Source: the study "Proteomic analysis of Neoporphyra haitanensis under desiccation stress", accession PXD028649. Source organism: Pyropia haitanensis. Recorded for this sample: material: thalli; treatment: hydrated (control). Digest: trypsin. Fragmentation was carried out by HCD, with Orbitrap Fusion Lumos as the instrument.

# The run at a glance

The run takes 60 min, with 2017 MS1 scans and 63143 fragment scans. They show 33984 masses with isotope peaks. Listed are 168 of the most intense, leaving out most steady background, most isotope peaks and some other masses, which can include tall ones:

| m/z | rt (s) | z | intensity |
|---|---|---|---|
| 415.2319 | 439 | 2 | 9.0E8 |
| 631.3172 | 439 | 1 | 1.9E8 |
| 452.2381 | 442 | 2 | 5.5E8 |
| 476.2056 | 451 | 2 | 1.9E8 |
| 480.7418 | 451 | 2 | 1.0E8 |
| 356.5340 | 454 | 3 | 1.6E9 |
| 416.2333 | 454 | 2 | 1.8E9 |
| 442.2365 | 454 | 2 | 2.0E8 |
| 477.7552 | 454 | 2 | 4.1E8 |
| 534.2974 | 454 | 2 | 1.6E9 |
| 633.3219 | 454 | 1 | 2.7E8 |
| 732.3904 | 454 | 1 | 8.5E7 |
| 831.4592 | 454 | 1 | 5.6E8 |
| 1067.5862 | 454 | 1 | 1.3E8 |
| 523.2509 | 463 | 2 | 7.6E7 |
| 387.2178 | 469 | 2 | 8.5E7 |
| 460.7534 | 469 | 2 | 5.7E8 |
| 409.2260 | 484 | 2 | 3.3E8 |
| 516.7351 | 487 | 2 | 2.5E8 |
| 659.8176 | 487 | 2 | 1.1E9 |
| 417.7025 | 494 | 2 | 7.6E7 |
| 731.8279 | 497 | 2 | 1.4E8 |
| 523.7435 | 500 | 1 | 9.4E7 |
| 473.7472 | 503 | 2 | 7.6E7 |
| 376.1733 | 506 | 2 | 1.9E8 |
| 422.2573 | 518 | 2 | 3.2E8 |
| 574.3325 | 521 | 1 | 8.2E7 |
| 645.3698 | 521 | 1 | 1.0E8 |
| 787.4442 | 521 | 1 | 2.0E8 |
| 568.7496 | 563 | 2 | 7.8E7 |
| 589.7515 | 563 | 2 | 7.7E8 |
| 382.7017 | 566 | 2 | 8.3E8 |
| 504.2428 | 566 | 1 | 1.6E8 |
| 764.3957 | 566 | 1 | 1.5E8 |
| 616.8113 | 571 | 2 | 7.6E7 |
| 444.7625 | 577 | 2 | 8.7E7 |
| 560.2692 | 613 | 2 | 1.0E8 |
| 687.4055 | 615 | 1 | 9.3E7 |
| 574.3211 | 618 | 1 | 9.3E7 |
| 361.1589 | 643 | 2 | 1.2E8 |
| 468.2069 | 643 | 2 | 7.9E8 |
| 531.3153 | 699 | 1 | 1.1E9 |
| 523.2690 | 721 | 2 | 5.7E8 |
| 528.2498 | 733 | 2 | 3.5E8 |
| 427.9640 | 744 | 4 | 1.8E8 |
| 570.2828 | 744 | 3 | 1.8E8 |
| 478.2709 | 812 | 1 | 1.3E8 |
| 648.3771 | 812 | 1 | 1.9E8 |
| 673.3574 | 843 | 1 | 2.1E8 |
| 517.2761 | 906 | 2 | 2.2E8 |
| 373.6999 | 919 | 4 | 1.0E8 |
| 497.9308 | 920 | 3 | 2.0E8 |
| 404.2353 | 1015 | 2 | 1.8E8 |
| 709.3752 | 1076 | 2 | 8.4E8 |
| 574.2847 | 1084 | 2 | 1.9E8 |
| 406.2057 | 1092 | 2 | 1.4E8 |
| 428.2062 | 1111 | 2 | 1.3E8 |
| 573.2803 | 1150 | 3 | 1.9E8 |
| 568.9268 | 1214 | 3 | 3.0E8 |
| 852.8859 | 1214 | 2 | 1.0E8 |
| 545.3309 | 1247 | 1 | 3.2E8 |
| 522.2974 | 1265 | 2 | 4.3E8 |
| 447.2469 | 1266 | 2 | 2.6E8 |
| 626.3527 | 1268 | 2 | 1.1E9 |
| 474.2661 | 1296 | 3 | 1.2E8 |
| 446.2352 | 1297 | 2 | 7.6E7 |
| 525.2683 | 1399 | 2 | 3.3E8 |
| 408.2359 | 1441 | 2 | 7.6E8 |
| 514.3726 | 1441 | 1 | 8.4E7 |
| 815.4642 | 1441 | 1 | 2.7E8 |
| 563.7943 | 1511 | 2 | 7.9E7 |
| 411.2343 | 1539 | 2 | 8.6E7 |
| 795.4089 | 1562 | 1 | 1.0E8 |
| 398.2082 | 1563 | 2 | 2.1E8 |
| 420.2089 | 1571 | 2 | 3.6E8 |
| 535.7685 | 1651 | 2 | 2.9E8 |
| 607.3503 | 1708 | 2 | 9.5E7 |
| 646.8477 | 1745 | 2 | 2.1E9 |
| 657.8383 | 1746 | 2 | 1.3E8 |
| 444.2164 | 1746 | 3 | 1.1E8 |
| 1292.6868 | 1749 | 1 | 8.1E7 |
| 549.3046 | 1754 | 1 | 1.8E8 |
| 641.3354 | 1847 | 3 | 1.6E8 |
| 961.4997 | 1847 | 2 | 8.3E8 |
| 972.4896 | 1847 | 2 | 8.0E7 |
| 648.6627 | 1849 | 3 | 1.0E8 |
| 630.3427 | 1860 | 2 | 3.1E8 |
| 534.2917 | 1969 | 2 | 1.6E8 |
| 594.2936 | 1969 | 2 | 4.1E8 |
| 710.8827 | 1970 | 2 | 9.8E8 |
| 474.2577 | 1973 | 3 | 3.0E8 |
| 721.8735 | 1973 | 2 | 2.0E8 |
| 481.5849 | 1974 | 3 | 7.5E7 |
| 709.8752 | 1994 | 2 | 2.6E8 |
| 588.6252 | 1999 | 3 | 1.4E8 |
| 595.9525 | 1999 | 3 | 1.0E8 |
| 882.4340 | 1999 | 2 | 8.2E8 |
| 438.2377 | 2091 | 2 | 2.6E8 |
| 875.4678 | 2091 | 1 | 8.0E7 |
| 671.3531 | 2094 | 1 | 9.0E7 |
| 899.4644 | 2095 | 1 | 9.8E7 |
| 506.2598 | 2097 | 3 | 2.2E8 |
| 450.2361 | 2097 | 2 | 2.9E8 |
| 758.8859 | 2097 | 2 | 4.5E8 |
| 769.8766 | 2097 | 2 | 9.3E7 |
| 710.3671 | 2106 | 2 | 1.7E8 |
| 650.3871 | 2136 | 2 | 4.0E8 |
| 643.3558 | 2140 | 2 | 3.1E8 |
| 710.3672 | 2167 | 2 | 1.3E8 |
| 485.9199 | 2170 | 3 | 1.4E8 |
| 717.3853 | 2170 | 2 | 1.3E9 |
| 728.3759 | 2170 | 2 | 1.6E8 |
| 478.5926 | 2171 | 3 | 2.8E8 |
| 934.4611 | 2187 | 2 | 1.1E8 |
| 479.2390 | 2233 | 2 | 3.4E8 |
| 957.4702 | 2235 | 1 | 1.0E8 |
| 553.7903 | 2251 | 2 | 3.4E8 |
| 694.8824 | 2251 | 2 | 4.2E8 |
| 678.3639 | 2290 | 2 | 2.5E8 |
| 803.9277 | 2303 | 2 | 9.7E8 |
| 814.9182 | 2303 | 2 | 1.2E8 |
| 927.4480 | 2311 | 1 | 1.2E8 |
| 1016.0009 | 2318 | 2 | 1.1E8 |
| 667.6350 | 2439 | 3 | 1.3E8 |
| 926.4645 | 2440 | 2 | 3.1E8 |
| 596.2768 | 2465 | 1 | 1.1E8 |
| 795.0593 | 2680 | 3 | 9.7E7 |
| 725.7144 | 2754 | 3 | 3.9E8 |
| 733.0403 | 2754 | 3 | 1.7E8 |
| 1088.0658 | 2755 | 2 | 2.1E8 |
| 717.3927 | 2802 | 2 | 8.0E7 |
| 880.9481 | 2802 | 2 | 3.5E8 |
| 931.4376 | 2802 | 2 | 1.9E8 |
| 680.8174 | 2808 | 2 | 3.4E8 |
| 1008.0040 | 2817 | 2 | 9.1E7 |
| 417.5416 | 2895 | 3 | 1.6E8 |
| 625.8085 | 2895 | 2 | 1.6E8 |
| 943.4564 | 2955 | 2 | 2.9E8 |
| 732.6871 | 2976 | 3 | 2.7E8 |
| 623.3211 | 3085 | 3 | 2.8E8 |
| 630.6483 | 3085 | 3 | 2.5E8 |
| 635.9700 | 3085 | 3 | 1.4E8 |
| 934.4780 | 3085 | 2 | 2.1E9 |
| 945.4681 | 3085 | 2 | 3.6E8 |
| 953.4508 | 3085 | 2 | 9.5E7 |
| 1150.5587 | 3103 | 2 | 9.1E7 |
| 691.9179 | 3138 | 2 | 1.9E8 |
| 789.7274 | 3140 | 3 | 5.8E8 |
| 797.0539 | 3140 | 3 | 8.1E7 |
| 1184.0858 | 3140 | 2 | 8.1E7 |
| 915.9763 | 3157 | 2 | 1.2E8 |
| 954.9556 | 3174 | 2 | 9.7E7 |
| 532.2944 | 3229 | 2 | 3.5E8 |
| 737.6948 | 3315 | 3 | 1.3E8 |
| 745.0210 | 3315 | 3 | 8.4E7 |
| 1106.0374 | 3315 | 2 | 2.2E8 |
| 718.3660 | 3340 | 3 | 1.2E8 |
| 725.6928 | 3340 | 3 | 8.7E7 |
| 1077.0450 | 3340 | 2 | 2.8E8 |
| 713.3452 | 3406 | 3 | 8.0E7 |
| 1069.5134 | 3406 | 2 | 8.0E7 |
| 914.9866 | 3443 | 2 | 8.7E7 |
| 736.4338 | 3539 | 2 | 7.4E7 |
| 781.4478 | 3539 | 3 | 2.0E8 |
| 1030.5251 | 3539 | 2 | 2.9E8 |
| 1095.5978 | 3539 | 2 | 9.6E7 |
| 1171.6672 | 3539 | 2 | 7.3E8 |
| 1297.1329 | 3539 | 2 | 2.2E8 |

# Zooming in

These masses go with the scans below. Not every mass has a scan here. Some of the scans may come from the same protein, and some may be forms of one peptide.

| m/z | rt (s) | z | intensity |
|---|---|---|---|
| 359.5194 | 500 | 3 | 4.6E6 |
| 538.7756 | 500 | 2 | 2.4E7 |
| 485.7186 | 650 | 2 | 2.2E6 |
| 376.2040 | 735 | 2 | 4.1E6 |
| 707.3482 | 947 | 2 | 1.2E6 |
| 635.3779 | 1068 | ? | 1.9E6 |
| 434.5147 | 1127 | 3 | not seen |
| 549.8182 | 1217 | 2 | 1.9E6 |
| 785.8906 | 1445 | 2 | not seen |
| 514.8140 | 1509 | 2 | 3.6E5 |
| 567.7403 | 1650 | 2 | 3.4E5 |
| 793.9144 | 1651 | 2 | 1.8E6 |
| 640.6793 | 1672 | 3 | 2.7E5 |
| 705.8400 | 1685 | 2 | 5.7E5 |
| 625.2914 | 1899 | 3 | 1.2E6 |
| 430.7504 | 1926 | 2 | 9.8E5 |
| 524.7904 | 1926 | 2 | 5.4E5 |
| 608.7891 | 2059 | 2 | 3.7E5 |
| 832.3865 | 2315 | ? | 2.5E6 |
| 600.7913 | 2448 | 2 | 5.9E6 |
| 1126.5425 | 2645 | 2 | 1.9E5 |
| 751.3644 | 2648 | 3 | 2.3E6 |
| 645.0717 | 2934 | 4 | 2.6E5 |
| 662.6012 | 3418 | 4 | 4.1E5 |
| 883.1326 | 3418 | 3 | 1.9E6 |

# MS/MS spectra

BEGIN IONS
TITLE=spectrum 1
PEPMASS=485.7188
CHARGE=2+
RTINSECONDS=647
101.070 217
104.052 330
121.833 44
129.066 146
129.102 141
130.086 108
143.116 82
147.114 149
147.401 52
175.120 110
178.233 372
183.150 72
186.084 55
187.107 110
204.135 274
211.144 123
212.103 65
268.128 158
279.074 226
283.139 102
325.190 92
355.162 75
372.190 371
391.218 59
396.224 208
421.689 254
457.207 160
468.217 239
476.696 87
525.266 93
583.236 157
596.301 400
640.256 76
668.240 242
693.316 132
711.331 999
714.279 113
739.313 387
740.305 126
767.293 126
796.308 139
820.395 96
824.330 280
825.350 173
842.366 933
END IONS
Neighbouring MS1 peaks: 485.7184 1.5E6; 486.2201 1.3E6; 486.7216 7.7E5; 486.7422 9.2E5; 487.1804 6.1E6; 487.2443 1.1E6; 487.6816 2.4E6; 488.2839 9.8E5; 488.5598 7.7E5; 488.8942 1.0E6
Plausible peptides:
#1 GAMDAEAVGK + a sodium ion in place of a proton (+21.982 Da) (site open), 0.90
Protein: Uncharacterized protein (I4F81_008004, A0ACC3C6T6, Pyropia yezoensis)
Peak identities: {"711.33": "y_7", "842.37": "y_8", "596.30": "y_6", "104.05": "imm(M)", "824.33": "b_9", "204.14": "y_2", "421.69": "y_8++", "668.24": "b_7", "101.07": "a_2", "825.35": "y_8-NH3", "457.21": "y_9++", "147.11": "y_1", "129.07": "b_2", "129.10": "y_1-H2O", "693.32": "y_7-H2O", "767.29": "b_8", "187.11": "y_2-NH3", "130.09": "y_1-NH3", "525.27": "y_5"}

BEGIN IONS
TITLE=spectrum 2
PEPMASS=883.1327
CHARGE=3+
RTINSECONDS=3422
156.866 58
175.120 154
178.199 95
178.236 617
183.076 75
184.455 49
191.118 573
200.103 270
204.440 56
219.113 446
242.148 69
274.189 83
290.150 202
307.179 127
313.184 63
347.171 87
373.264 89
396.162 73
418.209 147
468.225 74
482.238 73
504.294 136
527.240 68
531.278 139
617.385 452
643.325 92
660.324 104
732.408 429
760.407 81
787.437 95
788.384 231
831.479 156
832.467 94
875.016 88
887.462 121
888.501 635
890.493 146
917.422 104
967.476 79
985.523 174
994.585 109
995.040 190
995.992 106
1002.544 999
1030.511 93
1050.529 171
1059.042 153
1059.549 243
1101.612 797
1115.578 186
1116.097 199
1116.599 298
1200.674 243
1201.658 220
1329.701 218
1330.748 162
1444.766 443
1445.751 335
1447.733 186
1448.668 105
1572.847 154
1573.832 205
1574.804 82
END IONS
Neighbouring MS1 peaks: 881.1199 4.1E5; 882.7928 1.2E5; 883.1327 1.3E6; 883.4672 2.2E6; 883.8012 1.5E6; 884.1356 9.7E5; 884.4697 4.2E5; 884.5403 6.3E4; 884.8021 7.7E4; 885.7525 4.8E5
Plausible peptides:
#1 AFAQLEGASSLKDEVVNGVDLMVVR, 0.99
Protein: Uncharacterized protein (I4F81_007017, A0ACC3C419, Pyropia yezoensis)
Peak identities: {"1002.54": "y_9", "1101.61": "y_10", "888.50": "y_8", "191.12": "a_2", "617.39": "y_5", "219.11": "b_2", "1444.77": "y_13", "732.41": "y_6", "200.10": "internal AQ", "1059.55": "y_20++ iso1", "1200.67": "y_11", "788.38": "b_8", "1329.70": "y_12", "290.15": "b_3", "1115.58": "y_21++", "1447.73": "b_14", "985.52": "y_9-NH3", "1050.53": "y_20-NH3++", "831.48": "y_7", "1572.85": "y_14", "175.12": "y_1", "1059.04": "y_20++", "418.21": "b_4", "504.29": "y_4", "660.32": "b_6", "347.17": "internal FAQ", "274.19": "y_2"}

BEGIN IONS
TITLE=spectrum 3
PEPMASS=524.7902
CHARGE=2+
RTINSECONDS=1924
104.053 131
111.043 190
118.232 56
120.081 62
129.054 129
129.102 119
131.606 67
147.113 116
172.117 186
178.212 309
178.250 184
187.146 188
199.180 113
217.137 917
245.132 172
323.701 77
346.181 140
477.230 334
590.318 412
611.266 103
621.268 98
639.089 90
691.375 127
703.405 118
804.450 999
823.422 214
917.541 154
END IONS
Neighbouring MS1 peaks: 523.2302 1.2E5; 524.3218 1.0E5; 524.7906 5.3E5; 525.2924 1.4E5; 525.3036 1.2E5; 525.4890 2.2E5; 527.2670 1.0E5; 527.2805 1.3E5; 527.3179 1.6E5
Plausible peptides:
#1 MITILSQDK, 0.99
Protein: Uncharacterized protein (I4F81_007402, A0ACC3C422, Pyropia yezoensis)
Peak identities: {"804.45": "y_7", "217.14": "a_2", "590.32": "y_5", "477.23": "y_4", "245.13": "b_2", "917.54": "y_8", "346.18": "b_3", "104.05": "imm(M)", "129.10": "y_1-H2O", "703.41": "y_6", "147.11": "y_1"}

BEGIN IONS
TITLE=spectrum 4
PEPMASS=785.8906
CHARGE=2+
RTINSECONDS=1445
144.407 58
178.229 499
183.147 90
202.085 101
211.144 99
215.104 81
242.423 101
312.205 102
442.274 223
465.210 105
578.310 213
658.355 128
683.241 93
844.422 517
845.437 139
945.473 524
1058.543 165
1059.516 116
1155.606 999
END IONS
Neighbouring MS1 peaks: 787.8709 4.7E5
Plausible peptides:
#1 VDNSPLTGESEPIGR, 0.99
Protein: Na+-ATPase (PyKPA2, I4DSP4, Pyropia yezoensis)
Peak identities: {"1155.61": "y_11", "945.47": "y_9", "844.42": "y_8", "442.27": "y_4", "578.31": "y_11++", "1058.54": "y_10", "658.36": "y_6", "202.09": "internal NS", "211.14": "internal PL", "215.10": "b_2"}

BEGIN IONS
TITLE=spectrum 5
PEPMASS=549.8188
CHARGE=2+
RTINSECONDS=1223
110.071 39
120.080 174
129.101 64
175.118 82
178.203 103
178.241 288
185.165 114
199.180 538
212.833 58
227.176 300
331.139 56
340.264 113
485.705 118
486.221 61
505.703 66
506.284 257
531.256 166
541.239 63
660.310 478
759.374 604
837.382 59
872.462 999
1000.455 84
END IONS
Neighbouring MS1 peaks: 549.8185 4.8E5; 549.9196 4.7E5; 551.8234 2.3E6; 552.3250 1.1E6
Plausible peptides:
#1 LIIVENNQR, 0.99
Protein: Na+-ATPase (PyKPA2, I4DSP4, Pyropia yezoensis)
Peak identities: {"872.46": "y_7", "759.37": "y_6", "199.18": "a_2", "660.31": "y_5", "227.18": "b_2", "531.26": "y_4", "340.26": "b_3", "175.12": "y_1"}

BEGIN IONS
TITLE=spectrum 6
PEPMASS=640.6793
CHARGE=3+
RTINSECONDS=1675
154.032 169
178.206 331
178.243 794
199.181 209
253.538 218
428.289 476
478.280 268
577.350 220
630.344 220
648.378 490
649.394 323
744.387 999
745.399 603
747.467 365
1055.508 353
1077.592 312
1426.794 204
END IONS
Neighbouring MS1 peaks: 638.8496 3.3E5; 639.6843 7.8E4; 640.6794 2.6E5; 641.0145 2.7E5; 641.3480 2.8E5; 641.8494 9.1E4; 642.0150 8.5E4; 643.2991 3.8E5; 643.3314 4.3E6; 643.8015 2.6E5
Plausible peptides:
#1 LNHIVAVTGDGVNDSPALK, 0.90
Protein: Na+-ATPase (PyKPA2, I4DSP4, Pyropia yezoensis)
Peak identities: {"744.39": "y_7", "648.38": "b_6", "428.29": "y_4", "1055.51": "y_11-NH3", "478.28": "b_4", "630.34": "y_6", "577.35": "b_5"}

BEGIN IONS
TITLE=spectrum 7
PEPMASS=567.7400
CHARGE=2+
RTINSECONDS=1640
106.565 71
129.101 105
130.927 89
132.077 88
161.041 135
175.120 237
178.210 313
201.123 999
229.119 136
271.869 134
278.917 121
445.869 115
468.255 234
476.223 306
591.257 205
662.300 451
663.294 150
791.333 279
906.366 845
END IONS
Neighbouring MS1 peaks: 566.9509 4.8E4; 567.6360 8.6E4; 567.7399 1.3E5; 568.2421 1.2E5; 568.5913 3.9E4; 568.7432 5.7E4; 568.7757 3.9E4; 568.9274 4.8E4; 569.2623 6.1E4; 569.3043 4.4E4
Plausible peptides:
#1 DLDEADWDR, 0.99
Protein: Na+-ATPase (PyKPA2, I4DSP4, Pyropia yezoensis)
Peak identities: {"201.12": "a_2", "906.37": "y_7", "662.30": "y_5", "476.22": "y_3", "791.33": "y_6", "175.12": "y_1", "591.26": "y_4", "229.12": "b_2"}

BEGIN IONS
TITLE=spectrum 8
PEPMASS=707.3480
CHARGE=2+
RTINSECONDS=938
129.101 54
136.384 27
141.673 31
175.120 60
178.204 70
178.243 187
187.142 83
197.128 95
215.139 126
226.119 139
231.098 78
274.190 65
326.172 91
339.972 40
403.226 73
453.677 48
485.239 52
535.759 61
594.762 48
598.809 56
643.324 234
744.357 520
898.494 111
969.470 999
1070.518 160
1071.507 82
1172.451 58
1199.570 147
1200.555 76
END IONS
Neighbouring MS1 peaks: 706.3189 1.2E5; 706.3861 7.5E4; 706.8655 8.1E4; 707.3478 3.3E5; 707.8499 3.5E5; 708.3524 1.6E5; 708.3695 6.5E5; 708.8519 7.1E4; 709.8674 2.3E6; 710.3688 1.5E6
Plausible peptides:
#1 LTETPQPEDEVR, 0.99
Protein: Uncharacterized protein (I4F81_007402, A0ACC3C422, Pyropia yezoensis)
Peak identities: {"969.47": "y_8", "744.36": "y_6", "1070.52": "y_9", "1199.57": "y_10", "226.12": "internal PQ", "215.14": "b_2", "197.13": "b_2-H2O", "326.17": "b_3-H2O", "187.14": "a_2", "231.10": "internal TE", "403.23": "y_3", "274.19": "y_2", "535.76": "y_9++", "175.12": "y_1", "485.24": "y_8++"}

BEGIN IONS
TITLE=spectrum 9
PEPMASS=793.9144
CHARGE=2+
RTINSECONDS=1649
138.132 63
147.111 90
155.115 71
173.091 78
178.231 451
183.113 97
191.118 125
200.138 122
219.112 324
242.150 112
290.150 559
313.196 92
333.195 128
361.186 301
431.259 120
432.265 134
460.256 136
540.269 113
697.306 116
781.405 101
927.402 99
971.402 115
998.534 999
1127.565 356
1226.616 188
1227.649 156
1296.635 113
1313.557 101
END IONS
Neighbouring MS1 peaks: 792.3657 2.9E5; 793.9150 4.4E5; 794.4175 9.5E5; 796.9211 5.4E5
Plausible peptides:
#1 FAAAVEPDNAAVAAAAK, 0.90
Protein: Uncharacterized protein (I4F81_003850, A0ACC3BUA8, Pyropia yezoensis)
Peak identities: {"998.53": "y_11", "290.15": "b_3", "1127.57": "y_12", "219.11": "b_2", "361.19": "b_4", "1226.62": "y_13", "460.26": "b_5", "191.12": "a_2", "200.14": "y_2-H2O", "431.26": "y_5", "242.15": "internal AAV", "147.11": "y_1"}

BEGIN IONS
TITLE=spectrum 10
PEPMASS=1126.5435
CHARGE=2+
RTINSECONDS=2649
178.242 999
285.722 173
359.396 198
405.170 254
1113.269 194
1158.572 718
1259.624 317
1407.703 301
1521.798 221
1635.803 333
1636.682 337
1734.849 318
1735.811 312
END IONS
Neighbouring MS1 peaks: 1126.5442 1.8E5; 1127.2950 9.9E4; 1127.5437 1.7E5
Plausible peptides:
#1 AEFGIVNDFTPEEEEEIKR, 0.60
Protein: Uncharacterized protein (I4F81_007402, A0ACC3C422, Pyropia yezoensis), if the peptide is right
Peak identities: {"1158.57": "y_9", "1734.85": "y_14", "1259.62": "y_10", "405.17": "b_4"}

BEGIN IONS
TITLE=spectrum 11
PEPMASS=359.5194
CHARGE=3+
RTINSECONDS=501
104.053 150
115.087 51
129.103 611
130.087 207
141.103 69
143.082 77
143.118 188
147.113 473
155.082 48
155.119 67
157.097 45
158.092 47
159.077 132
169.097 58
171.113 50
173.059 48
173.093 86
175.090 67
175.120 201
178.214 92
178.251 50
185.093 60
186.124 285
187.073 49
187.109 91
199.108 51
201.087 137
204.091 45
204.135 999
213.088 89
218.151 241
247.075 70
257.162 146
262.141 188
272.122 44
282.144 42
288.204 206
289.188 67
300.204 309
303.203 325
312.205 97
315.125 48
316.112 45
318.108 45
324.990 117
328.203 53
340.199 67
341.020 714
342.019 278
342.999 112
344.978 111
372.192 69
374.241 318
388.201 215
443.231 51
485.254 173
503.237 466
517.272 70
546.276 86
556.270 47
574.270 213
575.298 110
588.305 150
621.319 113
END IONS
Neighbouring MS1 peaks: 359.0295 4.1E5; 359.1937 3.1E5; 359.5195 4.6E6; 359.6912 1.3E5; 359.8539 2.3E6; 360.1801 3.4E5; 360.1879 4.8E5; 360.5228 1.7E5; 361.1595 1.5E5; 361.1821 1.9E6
Plausible peptides:
#1 KGAMDAEAVGK, 0.99
Protein: Uncharacterized protein (I4F81_008004, A0ACC3C6T6, Pyropia yezoensis)
Peak identities: {"204.14": "y_2", "129.10": "y_1-H2O", "147.11": "y_1", "303.20": "y_3", "374.24": "y_4", "186.12": "b_2", "388.20": "b_4", "574.27": "b_6", "130.09": "y_1-NH3", "104.05": "imm(M)", "257.16": "b_3", "187.11": "y_2-NH3", "546.28": "a_6", "169.10": "b_2-NH3", "316.11": "internal DAE"}

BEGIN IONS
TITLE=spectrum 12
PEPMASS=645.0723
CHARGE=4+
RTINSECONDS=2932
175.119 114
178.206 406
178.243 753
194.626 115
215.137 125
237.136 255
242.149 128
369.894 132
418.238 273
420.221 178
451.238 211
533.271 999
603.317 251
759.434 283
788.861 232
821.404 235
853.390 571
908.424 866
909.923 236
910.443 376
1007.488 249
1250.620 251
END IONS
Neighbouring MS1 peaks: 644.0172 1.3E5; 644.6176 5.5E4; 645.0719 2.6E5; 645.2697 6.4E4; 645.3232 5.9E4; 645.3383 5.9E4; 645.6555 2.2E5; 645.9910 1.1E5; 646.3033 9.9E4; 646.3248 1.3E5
Plausible peptides:
#1 VHDVTAFLDDHPGGDEILLDATAR, 0.90
Protein: Uncharacterized protein (I4F81_012731, A0ACC3CJH5, Pyropia yezoensis)
Peak identities: {"533.27": "y_5", "853.39": "b_16++", "759.43": "y_7", "418.24": "y_4", "237.14": "b_2", "909.92": "b_17++", "788.86": "b_15++", "451.24": "b_4", "175.12": "y_1"}

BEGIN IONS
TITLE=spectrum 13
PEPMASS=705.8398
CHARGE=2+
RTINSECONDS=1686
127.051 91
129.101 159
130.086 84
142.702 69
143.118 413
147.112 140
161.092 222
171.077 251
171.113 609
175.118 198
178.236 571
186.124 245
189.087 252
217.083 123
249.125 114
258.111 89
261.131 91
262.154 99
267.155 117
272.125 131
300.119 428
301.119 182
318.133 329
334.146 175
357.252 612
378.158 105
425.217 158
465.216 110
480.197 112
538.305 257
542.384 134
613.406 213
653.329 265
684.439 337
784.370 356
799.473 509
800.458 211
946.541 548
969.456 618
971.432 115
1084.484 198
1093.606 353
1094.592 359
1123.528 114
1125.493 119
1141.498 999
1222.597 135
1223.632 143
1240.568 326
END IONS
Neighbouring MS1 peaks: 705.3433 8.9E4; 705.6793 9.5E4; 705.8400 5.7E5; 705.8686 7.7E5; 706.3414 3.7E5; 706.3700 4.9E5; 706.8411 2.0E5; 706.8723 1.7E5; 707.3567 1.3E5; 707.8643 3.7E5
Plausible peptides:
#1 VAVGDGQMDIYSR, 0.99
Protein: Uncharacterized protein (I4F81_006046, A0ACC3BZM7, Pyropia yezoensis)
Peak identities: {"1141.50": "y_10", "969.46": "y_8", "171.11": "b_2", "143.12": "a_2", "784.37": "y_6", "1240.57": "y_11", "653.33": "y_5", "538.31": "y_4", "175.12": "y_1", "1084.48": "y_9", "425.22": "y_3", "272.13": "internal VGD", "262.15": "y_2"}

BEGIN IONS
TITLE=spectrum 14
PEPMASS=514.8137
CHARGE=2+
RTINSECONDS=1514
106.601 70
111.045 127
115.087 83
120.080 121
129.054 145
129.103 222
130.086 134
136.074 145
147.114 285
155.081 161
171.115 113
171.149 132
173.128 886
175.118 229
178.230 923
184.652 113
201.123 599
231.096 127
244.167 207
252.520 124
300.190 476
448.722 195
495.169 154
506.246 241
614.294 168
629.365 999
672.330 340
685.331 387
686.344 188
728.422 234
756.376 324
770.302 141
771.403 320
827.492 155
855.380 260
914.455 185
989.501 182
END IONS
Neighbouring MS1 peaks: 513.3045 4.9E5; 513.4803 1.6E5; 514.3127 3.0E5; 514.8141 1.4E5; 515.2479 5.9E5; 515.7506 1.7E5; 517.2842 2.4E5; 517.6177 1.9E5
Plausible peptides:
#1 SIVVPGSQIK selected as M+1, 0.80
Protein: Na+-ATPase (PyKPA2, I4DSP4, Pyropia yezoensis), if the peptide is right
Peak identities: {"629.37": "y_6", "173.13": "a_2", "201.12": "b_2", "300.19": "b_3", "147.11": "y_1", "728.42": "y_7", "129.10": "y_1-H2O", "827.49": "y_8", "130.09": "y_1-NH3"}

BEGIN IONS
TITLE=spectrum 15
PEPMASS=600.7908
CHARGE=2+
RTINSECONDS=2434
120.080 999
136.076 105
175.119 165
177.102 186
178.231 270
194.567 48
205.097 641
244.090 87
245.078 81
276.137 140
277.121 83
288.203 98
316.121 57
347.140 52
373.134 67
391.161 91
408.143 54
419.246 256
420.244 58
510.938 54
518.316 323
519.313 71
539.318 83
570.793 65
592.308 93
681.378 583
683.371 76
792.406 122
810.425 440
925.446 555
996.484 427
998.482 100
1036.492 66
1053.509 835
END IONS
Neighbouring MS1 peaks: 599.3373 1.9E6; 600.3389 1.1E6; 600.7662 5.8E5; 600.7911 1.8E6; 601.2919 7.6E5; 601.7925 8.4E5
Plausible peptides:
#1 FGADEYVMLR, 0.99
Protein: Uncharacterized protein (I4F81_006046, A0ACC3BZM7, Pyropia yezoensis)
Peak identities: {"120.08": "imm(F)", "1053.51": "y_9", "205.10": "b_2", "681.38": "y_5", "925.45": "y_7", "810.43": "y_6", "996.48": "y_8", "518.32": "y_4", "419.25": "y_3", "177.10": "a_2", "175.12": "y_1", "276.14": "b_3", "792.41": "y_6-H2O", "136.08": "imm(Y)", "288.20": "y_2", "391.16": "b_4", "245.08": "internal DE", "373.13": "internal GADE", "1036.49": "y_9-NH3", "408.14": "internal DEY"}

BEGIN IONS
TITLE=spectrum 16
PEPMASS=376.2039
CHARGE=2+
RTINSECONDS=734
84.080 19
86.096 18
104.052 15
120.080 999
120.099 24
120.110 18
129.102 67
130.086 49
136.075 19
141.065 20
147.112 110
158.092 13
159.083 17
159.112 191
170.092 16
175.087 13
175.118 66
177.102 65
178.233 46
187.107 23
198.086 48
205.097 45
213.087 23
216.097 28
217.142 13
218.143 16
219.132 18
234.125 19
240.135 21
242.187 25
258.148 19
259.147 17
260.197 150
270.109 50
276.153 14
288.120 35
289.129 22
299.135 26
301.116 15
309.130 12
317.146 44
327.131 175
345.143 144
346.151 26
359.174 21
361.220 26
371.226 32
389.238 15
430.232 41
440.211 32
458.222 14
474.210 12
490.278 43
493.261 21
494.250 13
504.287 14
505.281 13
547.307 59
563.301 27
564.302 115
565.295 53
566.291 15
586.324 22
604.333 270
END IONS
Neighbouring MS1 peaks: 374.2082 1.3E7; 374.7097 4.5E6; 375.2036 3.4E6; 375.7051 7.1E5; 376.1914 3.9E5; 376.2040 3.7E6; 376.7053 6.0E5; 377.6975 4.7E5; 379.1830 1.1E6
Plausible peptides:
#1 FGGTEIK, 0.99
Protein: Uncharacterized protein (I4F81_006046, A0ACC3BZM7, Pyropia yezoensis)
Peak identities: {"120.08": "imm(F)", "604.33": "y_6", "260.20": "y_2", "345.14": "internal GGTE", "147.11": "y_1", "129.10": "y_1-H2O", "177.10": "a_2", "547.31": "y_5", "270.11": "internal GTE-H2O", "130.09": "y_1-NH3", "198.09": "internal GGT-H2O", "205.10": "b_2", "490.28": "y_4", "288.12": "internal GTE", "371.23": "y_3-H2O", "216.10": "internal GGT", "242.19": "y_2-H2O", "586.32": "y_6-H2O", "234.13": "a_3", "84.08": "imm(K-NH3)", "86.10": "imm(L/I)", "389.24": "y_3"}

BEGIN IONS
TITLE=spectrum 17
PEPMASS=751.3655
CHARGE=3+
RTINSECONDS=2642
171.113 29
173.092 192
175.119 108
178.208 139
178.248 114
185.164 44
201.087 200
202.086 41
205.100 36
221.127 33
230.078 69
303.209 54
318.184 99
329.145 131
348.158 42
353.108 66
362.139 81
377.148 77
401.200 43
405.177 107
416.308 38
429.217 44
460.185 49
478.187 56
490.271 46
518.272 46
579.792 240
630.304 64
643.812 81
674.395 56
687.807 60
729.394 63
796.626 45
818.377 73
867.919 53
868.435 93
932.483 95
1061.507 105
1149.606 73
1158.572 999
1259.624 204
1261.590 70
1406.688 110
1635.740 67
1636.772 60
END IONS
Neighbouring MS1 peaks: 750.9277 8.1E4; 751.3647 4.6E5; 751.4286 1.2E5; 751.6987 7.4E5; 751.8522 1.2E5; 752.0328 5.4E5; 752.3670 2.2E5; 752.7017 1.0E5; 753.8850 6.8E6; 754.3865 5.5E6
Plausible peptides:
#1 AEFGIVNDFTPEEEEEIKR, 0.99
Protein: Uncharacterized protein (I4F81_007402, A0ACC3C422, Pyropia yezoensis)
Peak identities: {"1158.57": "y_9", "579.79": "y_9++", "1259.62": "y_10", "201.09": "b_2", "173.09": "a_2", "329.15": "internal VND", "1406.69": "y_11", "175.12": "y_1", "405.18": "b_4", "1061.51": "y_8", "318.18": "internal FGI", "932.48": "y_7", "377.15": "internal NDF", "818.38": "y_13++", "230.08": "internal ND", "1635.74": "y_13", "630.30": "y_10++", "674.40": "y_5", "303.21": "y_2", "867.92": "y_14++", "348.16": "b_3", "205.10": "internal FG", "171.11": "internal GI"}

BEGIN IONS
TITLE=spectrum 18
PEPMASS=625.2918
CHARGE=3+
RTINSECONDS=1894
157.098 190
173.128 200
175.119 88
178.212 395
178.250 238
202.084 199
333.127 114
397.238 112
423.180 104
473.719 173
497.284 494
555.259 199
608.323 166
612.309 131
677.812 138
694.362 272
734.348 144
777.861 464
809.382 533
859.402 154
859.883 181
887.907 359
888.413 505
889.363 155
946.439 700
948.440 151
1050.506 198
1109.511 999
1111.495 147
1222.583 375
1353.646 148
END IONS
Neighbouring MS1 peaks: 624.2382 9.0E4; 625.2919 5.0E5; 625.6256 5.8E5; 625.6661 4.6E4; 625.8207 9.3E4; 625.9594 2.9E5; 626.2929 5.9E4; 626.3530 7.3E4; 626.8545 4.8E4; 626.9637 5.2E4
Plausible peptides: no confident match

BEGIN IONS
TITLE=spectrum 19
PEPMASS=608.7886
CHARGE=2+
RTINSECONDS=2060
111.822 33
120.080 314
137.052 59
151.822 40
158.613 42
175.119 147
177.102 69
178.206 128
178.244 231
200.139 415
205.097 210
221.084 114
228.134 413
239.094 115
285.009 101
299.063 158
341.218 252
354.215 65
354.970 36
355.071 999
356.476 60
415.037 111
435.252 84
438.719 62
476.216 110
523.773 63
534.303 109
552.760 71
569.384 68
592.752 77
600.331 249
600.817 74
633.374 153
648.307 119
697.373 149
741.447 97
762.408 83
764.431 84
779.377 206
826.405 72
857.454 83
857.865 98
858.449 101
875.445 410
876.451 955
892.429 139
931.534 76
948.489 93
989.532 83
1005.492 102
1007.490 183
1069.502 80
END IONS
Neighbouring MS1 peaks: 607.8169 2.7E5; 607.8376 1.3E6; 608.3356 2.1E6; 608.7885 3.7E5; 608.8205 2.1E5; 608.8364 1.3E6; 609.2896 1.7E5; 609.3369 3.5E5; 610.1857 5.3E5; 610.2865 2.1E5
Compared with scan 15, the neutral mass is about 16.00 Da heavier. Shared peaks include that scan's b_2 and y_1. Moved by the same mass: that scan's y_4 to 534.30, y_5 to 697.37, y_6 to 826.41, y_9 to 1069.50.
Plausible peptides:
#1 FGADEYVM[+15.9949]LR, 0.90
Protein: Uncharacterized protein (I4F81_006046, A0ACC3BZM7, Pyropia yezoensis)
Peak identities: {"120.08": "imm(F)", "205.10": "b_2", "633.37": "y_5-CH4SO", "697.37": "y_5", "175.12": "y_1", "534.30": "y_4", "1005.49": "y_9-CH4SO", "762.41": "y_6-CH4SO", "1069.50": "y_9", "826.41": "y_6", "177.10": "a_2"}

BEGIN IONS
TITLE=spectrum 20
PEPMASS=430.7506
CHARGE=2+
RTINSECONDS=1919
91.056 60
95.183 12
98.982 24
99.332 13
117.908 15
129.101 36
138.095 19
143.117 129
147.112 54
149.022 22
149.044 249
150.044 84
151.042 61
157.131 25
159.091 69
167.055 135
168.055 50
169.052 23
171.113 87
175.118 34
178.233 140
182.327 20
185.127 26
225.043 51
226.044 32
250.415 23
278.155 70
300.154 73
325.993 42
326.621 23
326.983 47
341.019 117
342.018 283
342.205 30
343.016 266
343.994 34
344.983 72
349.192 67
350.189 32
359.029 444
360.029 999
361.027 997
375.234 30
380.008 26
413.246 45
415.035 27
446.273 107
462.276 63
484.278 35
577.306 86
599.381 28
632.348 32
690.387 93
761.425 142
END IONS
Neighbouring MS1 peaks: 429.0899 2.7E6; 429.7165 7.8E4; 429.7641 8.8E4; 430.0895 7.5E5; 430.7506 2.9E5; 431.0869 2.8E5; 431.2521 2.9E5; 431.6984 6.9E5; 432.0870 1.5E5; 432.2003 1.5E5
Plausible peptides:
#1 VALDIAMK, 0.90
Protein: Uncharacterized protein (I4F81_007017, A0ACC3C419, Pyropia yezoensis)
Peak identities: {"761.43": "y_7", "143.12": "a_2", "690.39": "y_6", "171.11": "b_2", "577.31": "y_5", "278.16": "y_2", "349.19": "y_3", "462.28": "y_4", "147.11": "y_1", "129.10": "y_1-H2O"}

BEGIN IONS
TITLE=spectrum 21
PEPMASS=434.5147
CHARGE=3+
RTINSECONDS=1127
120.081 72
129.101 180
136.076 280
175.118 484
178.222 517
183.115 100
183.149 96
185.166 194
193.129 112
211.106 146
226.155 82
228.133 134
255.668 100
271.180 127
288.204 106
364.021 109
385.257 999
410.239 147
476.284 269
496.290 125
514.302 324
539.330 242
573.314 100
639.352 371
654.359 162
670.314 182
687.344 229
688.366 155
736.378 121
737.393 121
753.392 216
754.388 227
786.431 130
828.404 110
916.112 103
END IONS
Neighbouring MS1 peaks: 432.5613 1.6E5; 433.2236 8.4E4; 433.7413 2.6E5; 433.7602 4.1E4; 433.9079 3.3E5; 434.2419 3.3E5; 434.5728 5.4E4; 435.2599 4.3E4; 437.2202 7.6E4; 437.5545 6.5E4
Plausible peptides: not identified

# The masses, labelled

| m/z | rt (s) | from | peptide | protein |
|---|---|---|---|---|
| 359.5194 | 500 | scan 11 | KGAMDAEAVGK | Uncharacterized protein (A0ACC3C6T6) |
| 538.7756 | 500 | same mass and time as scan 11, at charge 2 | KGAMDAEAVGK | Uncharacterized protein (A0ACC3C6T6) |
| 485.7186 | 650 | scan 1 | GAMDAEAVGK + a sodium ion in place of a proton (+21.982 Da) (site open) | Uncharacterized protein (A0ACC3C6T6) |
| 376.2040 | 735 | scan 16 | FGGTEIK | Uncharacterized protein (A0ACC3BZM7) |
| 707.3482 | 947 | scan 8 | LTETPQPEDEVR | Uncharacterized protein (A0ACC3C422) |
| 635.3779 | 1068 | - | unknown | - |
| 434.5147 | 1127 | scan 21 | unknown | - |
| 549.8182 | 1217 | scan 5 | LIIVENNQR | PyKPA2 |
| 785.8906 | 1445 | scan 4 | VDNSPLTGESEPIGR | PyKPA2 |
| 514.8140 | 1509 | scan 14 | SIVVPGSQIK selected as M+1 (uncertain) | PyKPA2, if the peptide is right |
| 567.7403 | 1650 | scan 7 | DLDEADWDR | PyKPA2 |
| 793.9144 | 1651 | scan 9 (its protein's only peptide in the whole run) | FAAAVEPDNAAVAAAAK | Uncharacterized protein (A0ACC3BUA8) (rests on one peptide) |
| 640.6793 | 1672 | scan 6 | LNHIVAVTGDGVNDSPALK | PyKPA2 |
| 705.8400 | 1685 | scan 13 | VAVGDGQMDIYSR | Uncharacterized protein (A0ACC3BZM7) |
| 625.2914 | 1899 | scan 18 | unknown | - |
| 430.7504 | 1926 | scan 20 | VALDIAMK | Uncharacterized protein (A0ACC3C419) |
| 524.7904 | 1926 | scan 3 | MITILSQDK | Uncharacterized protein (A0ACC3C422) |
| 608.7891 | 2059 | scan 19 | FGADEYVM[+15.9949]LR | Uncharacterized protein (A0ACC3BZM7) |
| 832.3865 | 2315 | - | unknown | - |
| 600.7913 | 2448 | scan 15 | FGADEYVMLR | Uncharacterized protein (A0ACC3BZM7) |
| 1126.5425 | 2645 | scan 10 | AEFGIVNDFTPEEEEEIKR (uncertain) | Uncharacterized protein (A0ACC3C422), if the peptide is right |
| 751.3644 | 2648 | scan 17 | AEFGIVNDFTPEEEEEIKR | Uncharacterized protein (A0ACC3C422) |
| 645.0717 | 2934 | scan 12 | VHDVTAFLDDHPGGDEILLDATAR | Uncharacterized protein (A0ACC3CJH5) |
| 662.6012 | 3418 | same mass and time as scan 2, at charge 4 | AFAQLEGASSLKDEVVNGVDLMVVR | Uncharacterized protein (A0ACC3C419) |
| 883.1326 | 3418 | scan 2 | AFAQLEGASSLKDEVVNGVDLMVVR | Uncharacterized protein (A0ACC3C419) |

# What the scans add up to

- Scans 1 and 11: 2 peptides of Uncharacterized protein (I4F81_008004, A0ACC3C6T6, Pyropia yezoensis). These scans cover residues 159-169 of its 177 residues.
- Scans 2 and 20: 2 peptides of Uncharacterized protein (I4F81_007017, A0ACC3C419, Pyropia yezoensis). These scans cover residues 188-212 and 254-261 of its 442 residues.
- Scans 3, 8 and 17: 3 peptides of Uncharacterized protein (I4F81_007402, A0ACC3C422, Pyropia yezoensis). These scans cover residues 119-127, 180-191 and 242-260 of its 268 residues. Scan 10 may belong here too.
- Scans 4, 5, 6 and 7: 4 peptides of Na+-ATPase (PyKPA2, I4DSP4, Pyropia yezoensis). These scans cover residues 235-249, 696-704 and 722-749 of its 1179 residues. Scan 14 may belong here too.
- Scans 13, 15, 16 and 19: 3 peptides of Uncharacterized protein (I4F81_006046, A0ACC3BZM7, Pyropia yezoensis). These scans cover residues 2-14 and 434-450 of its 458 residues.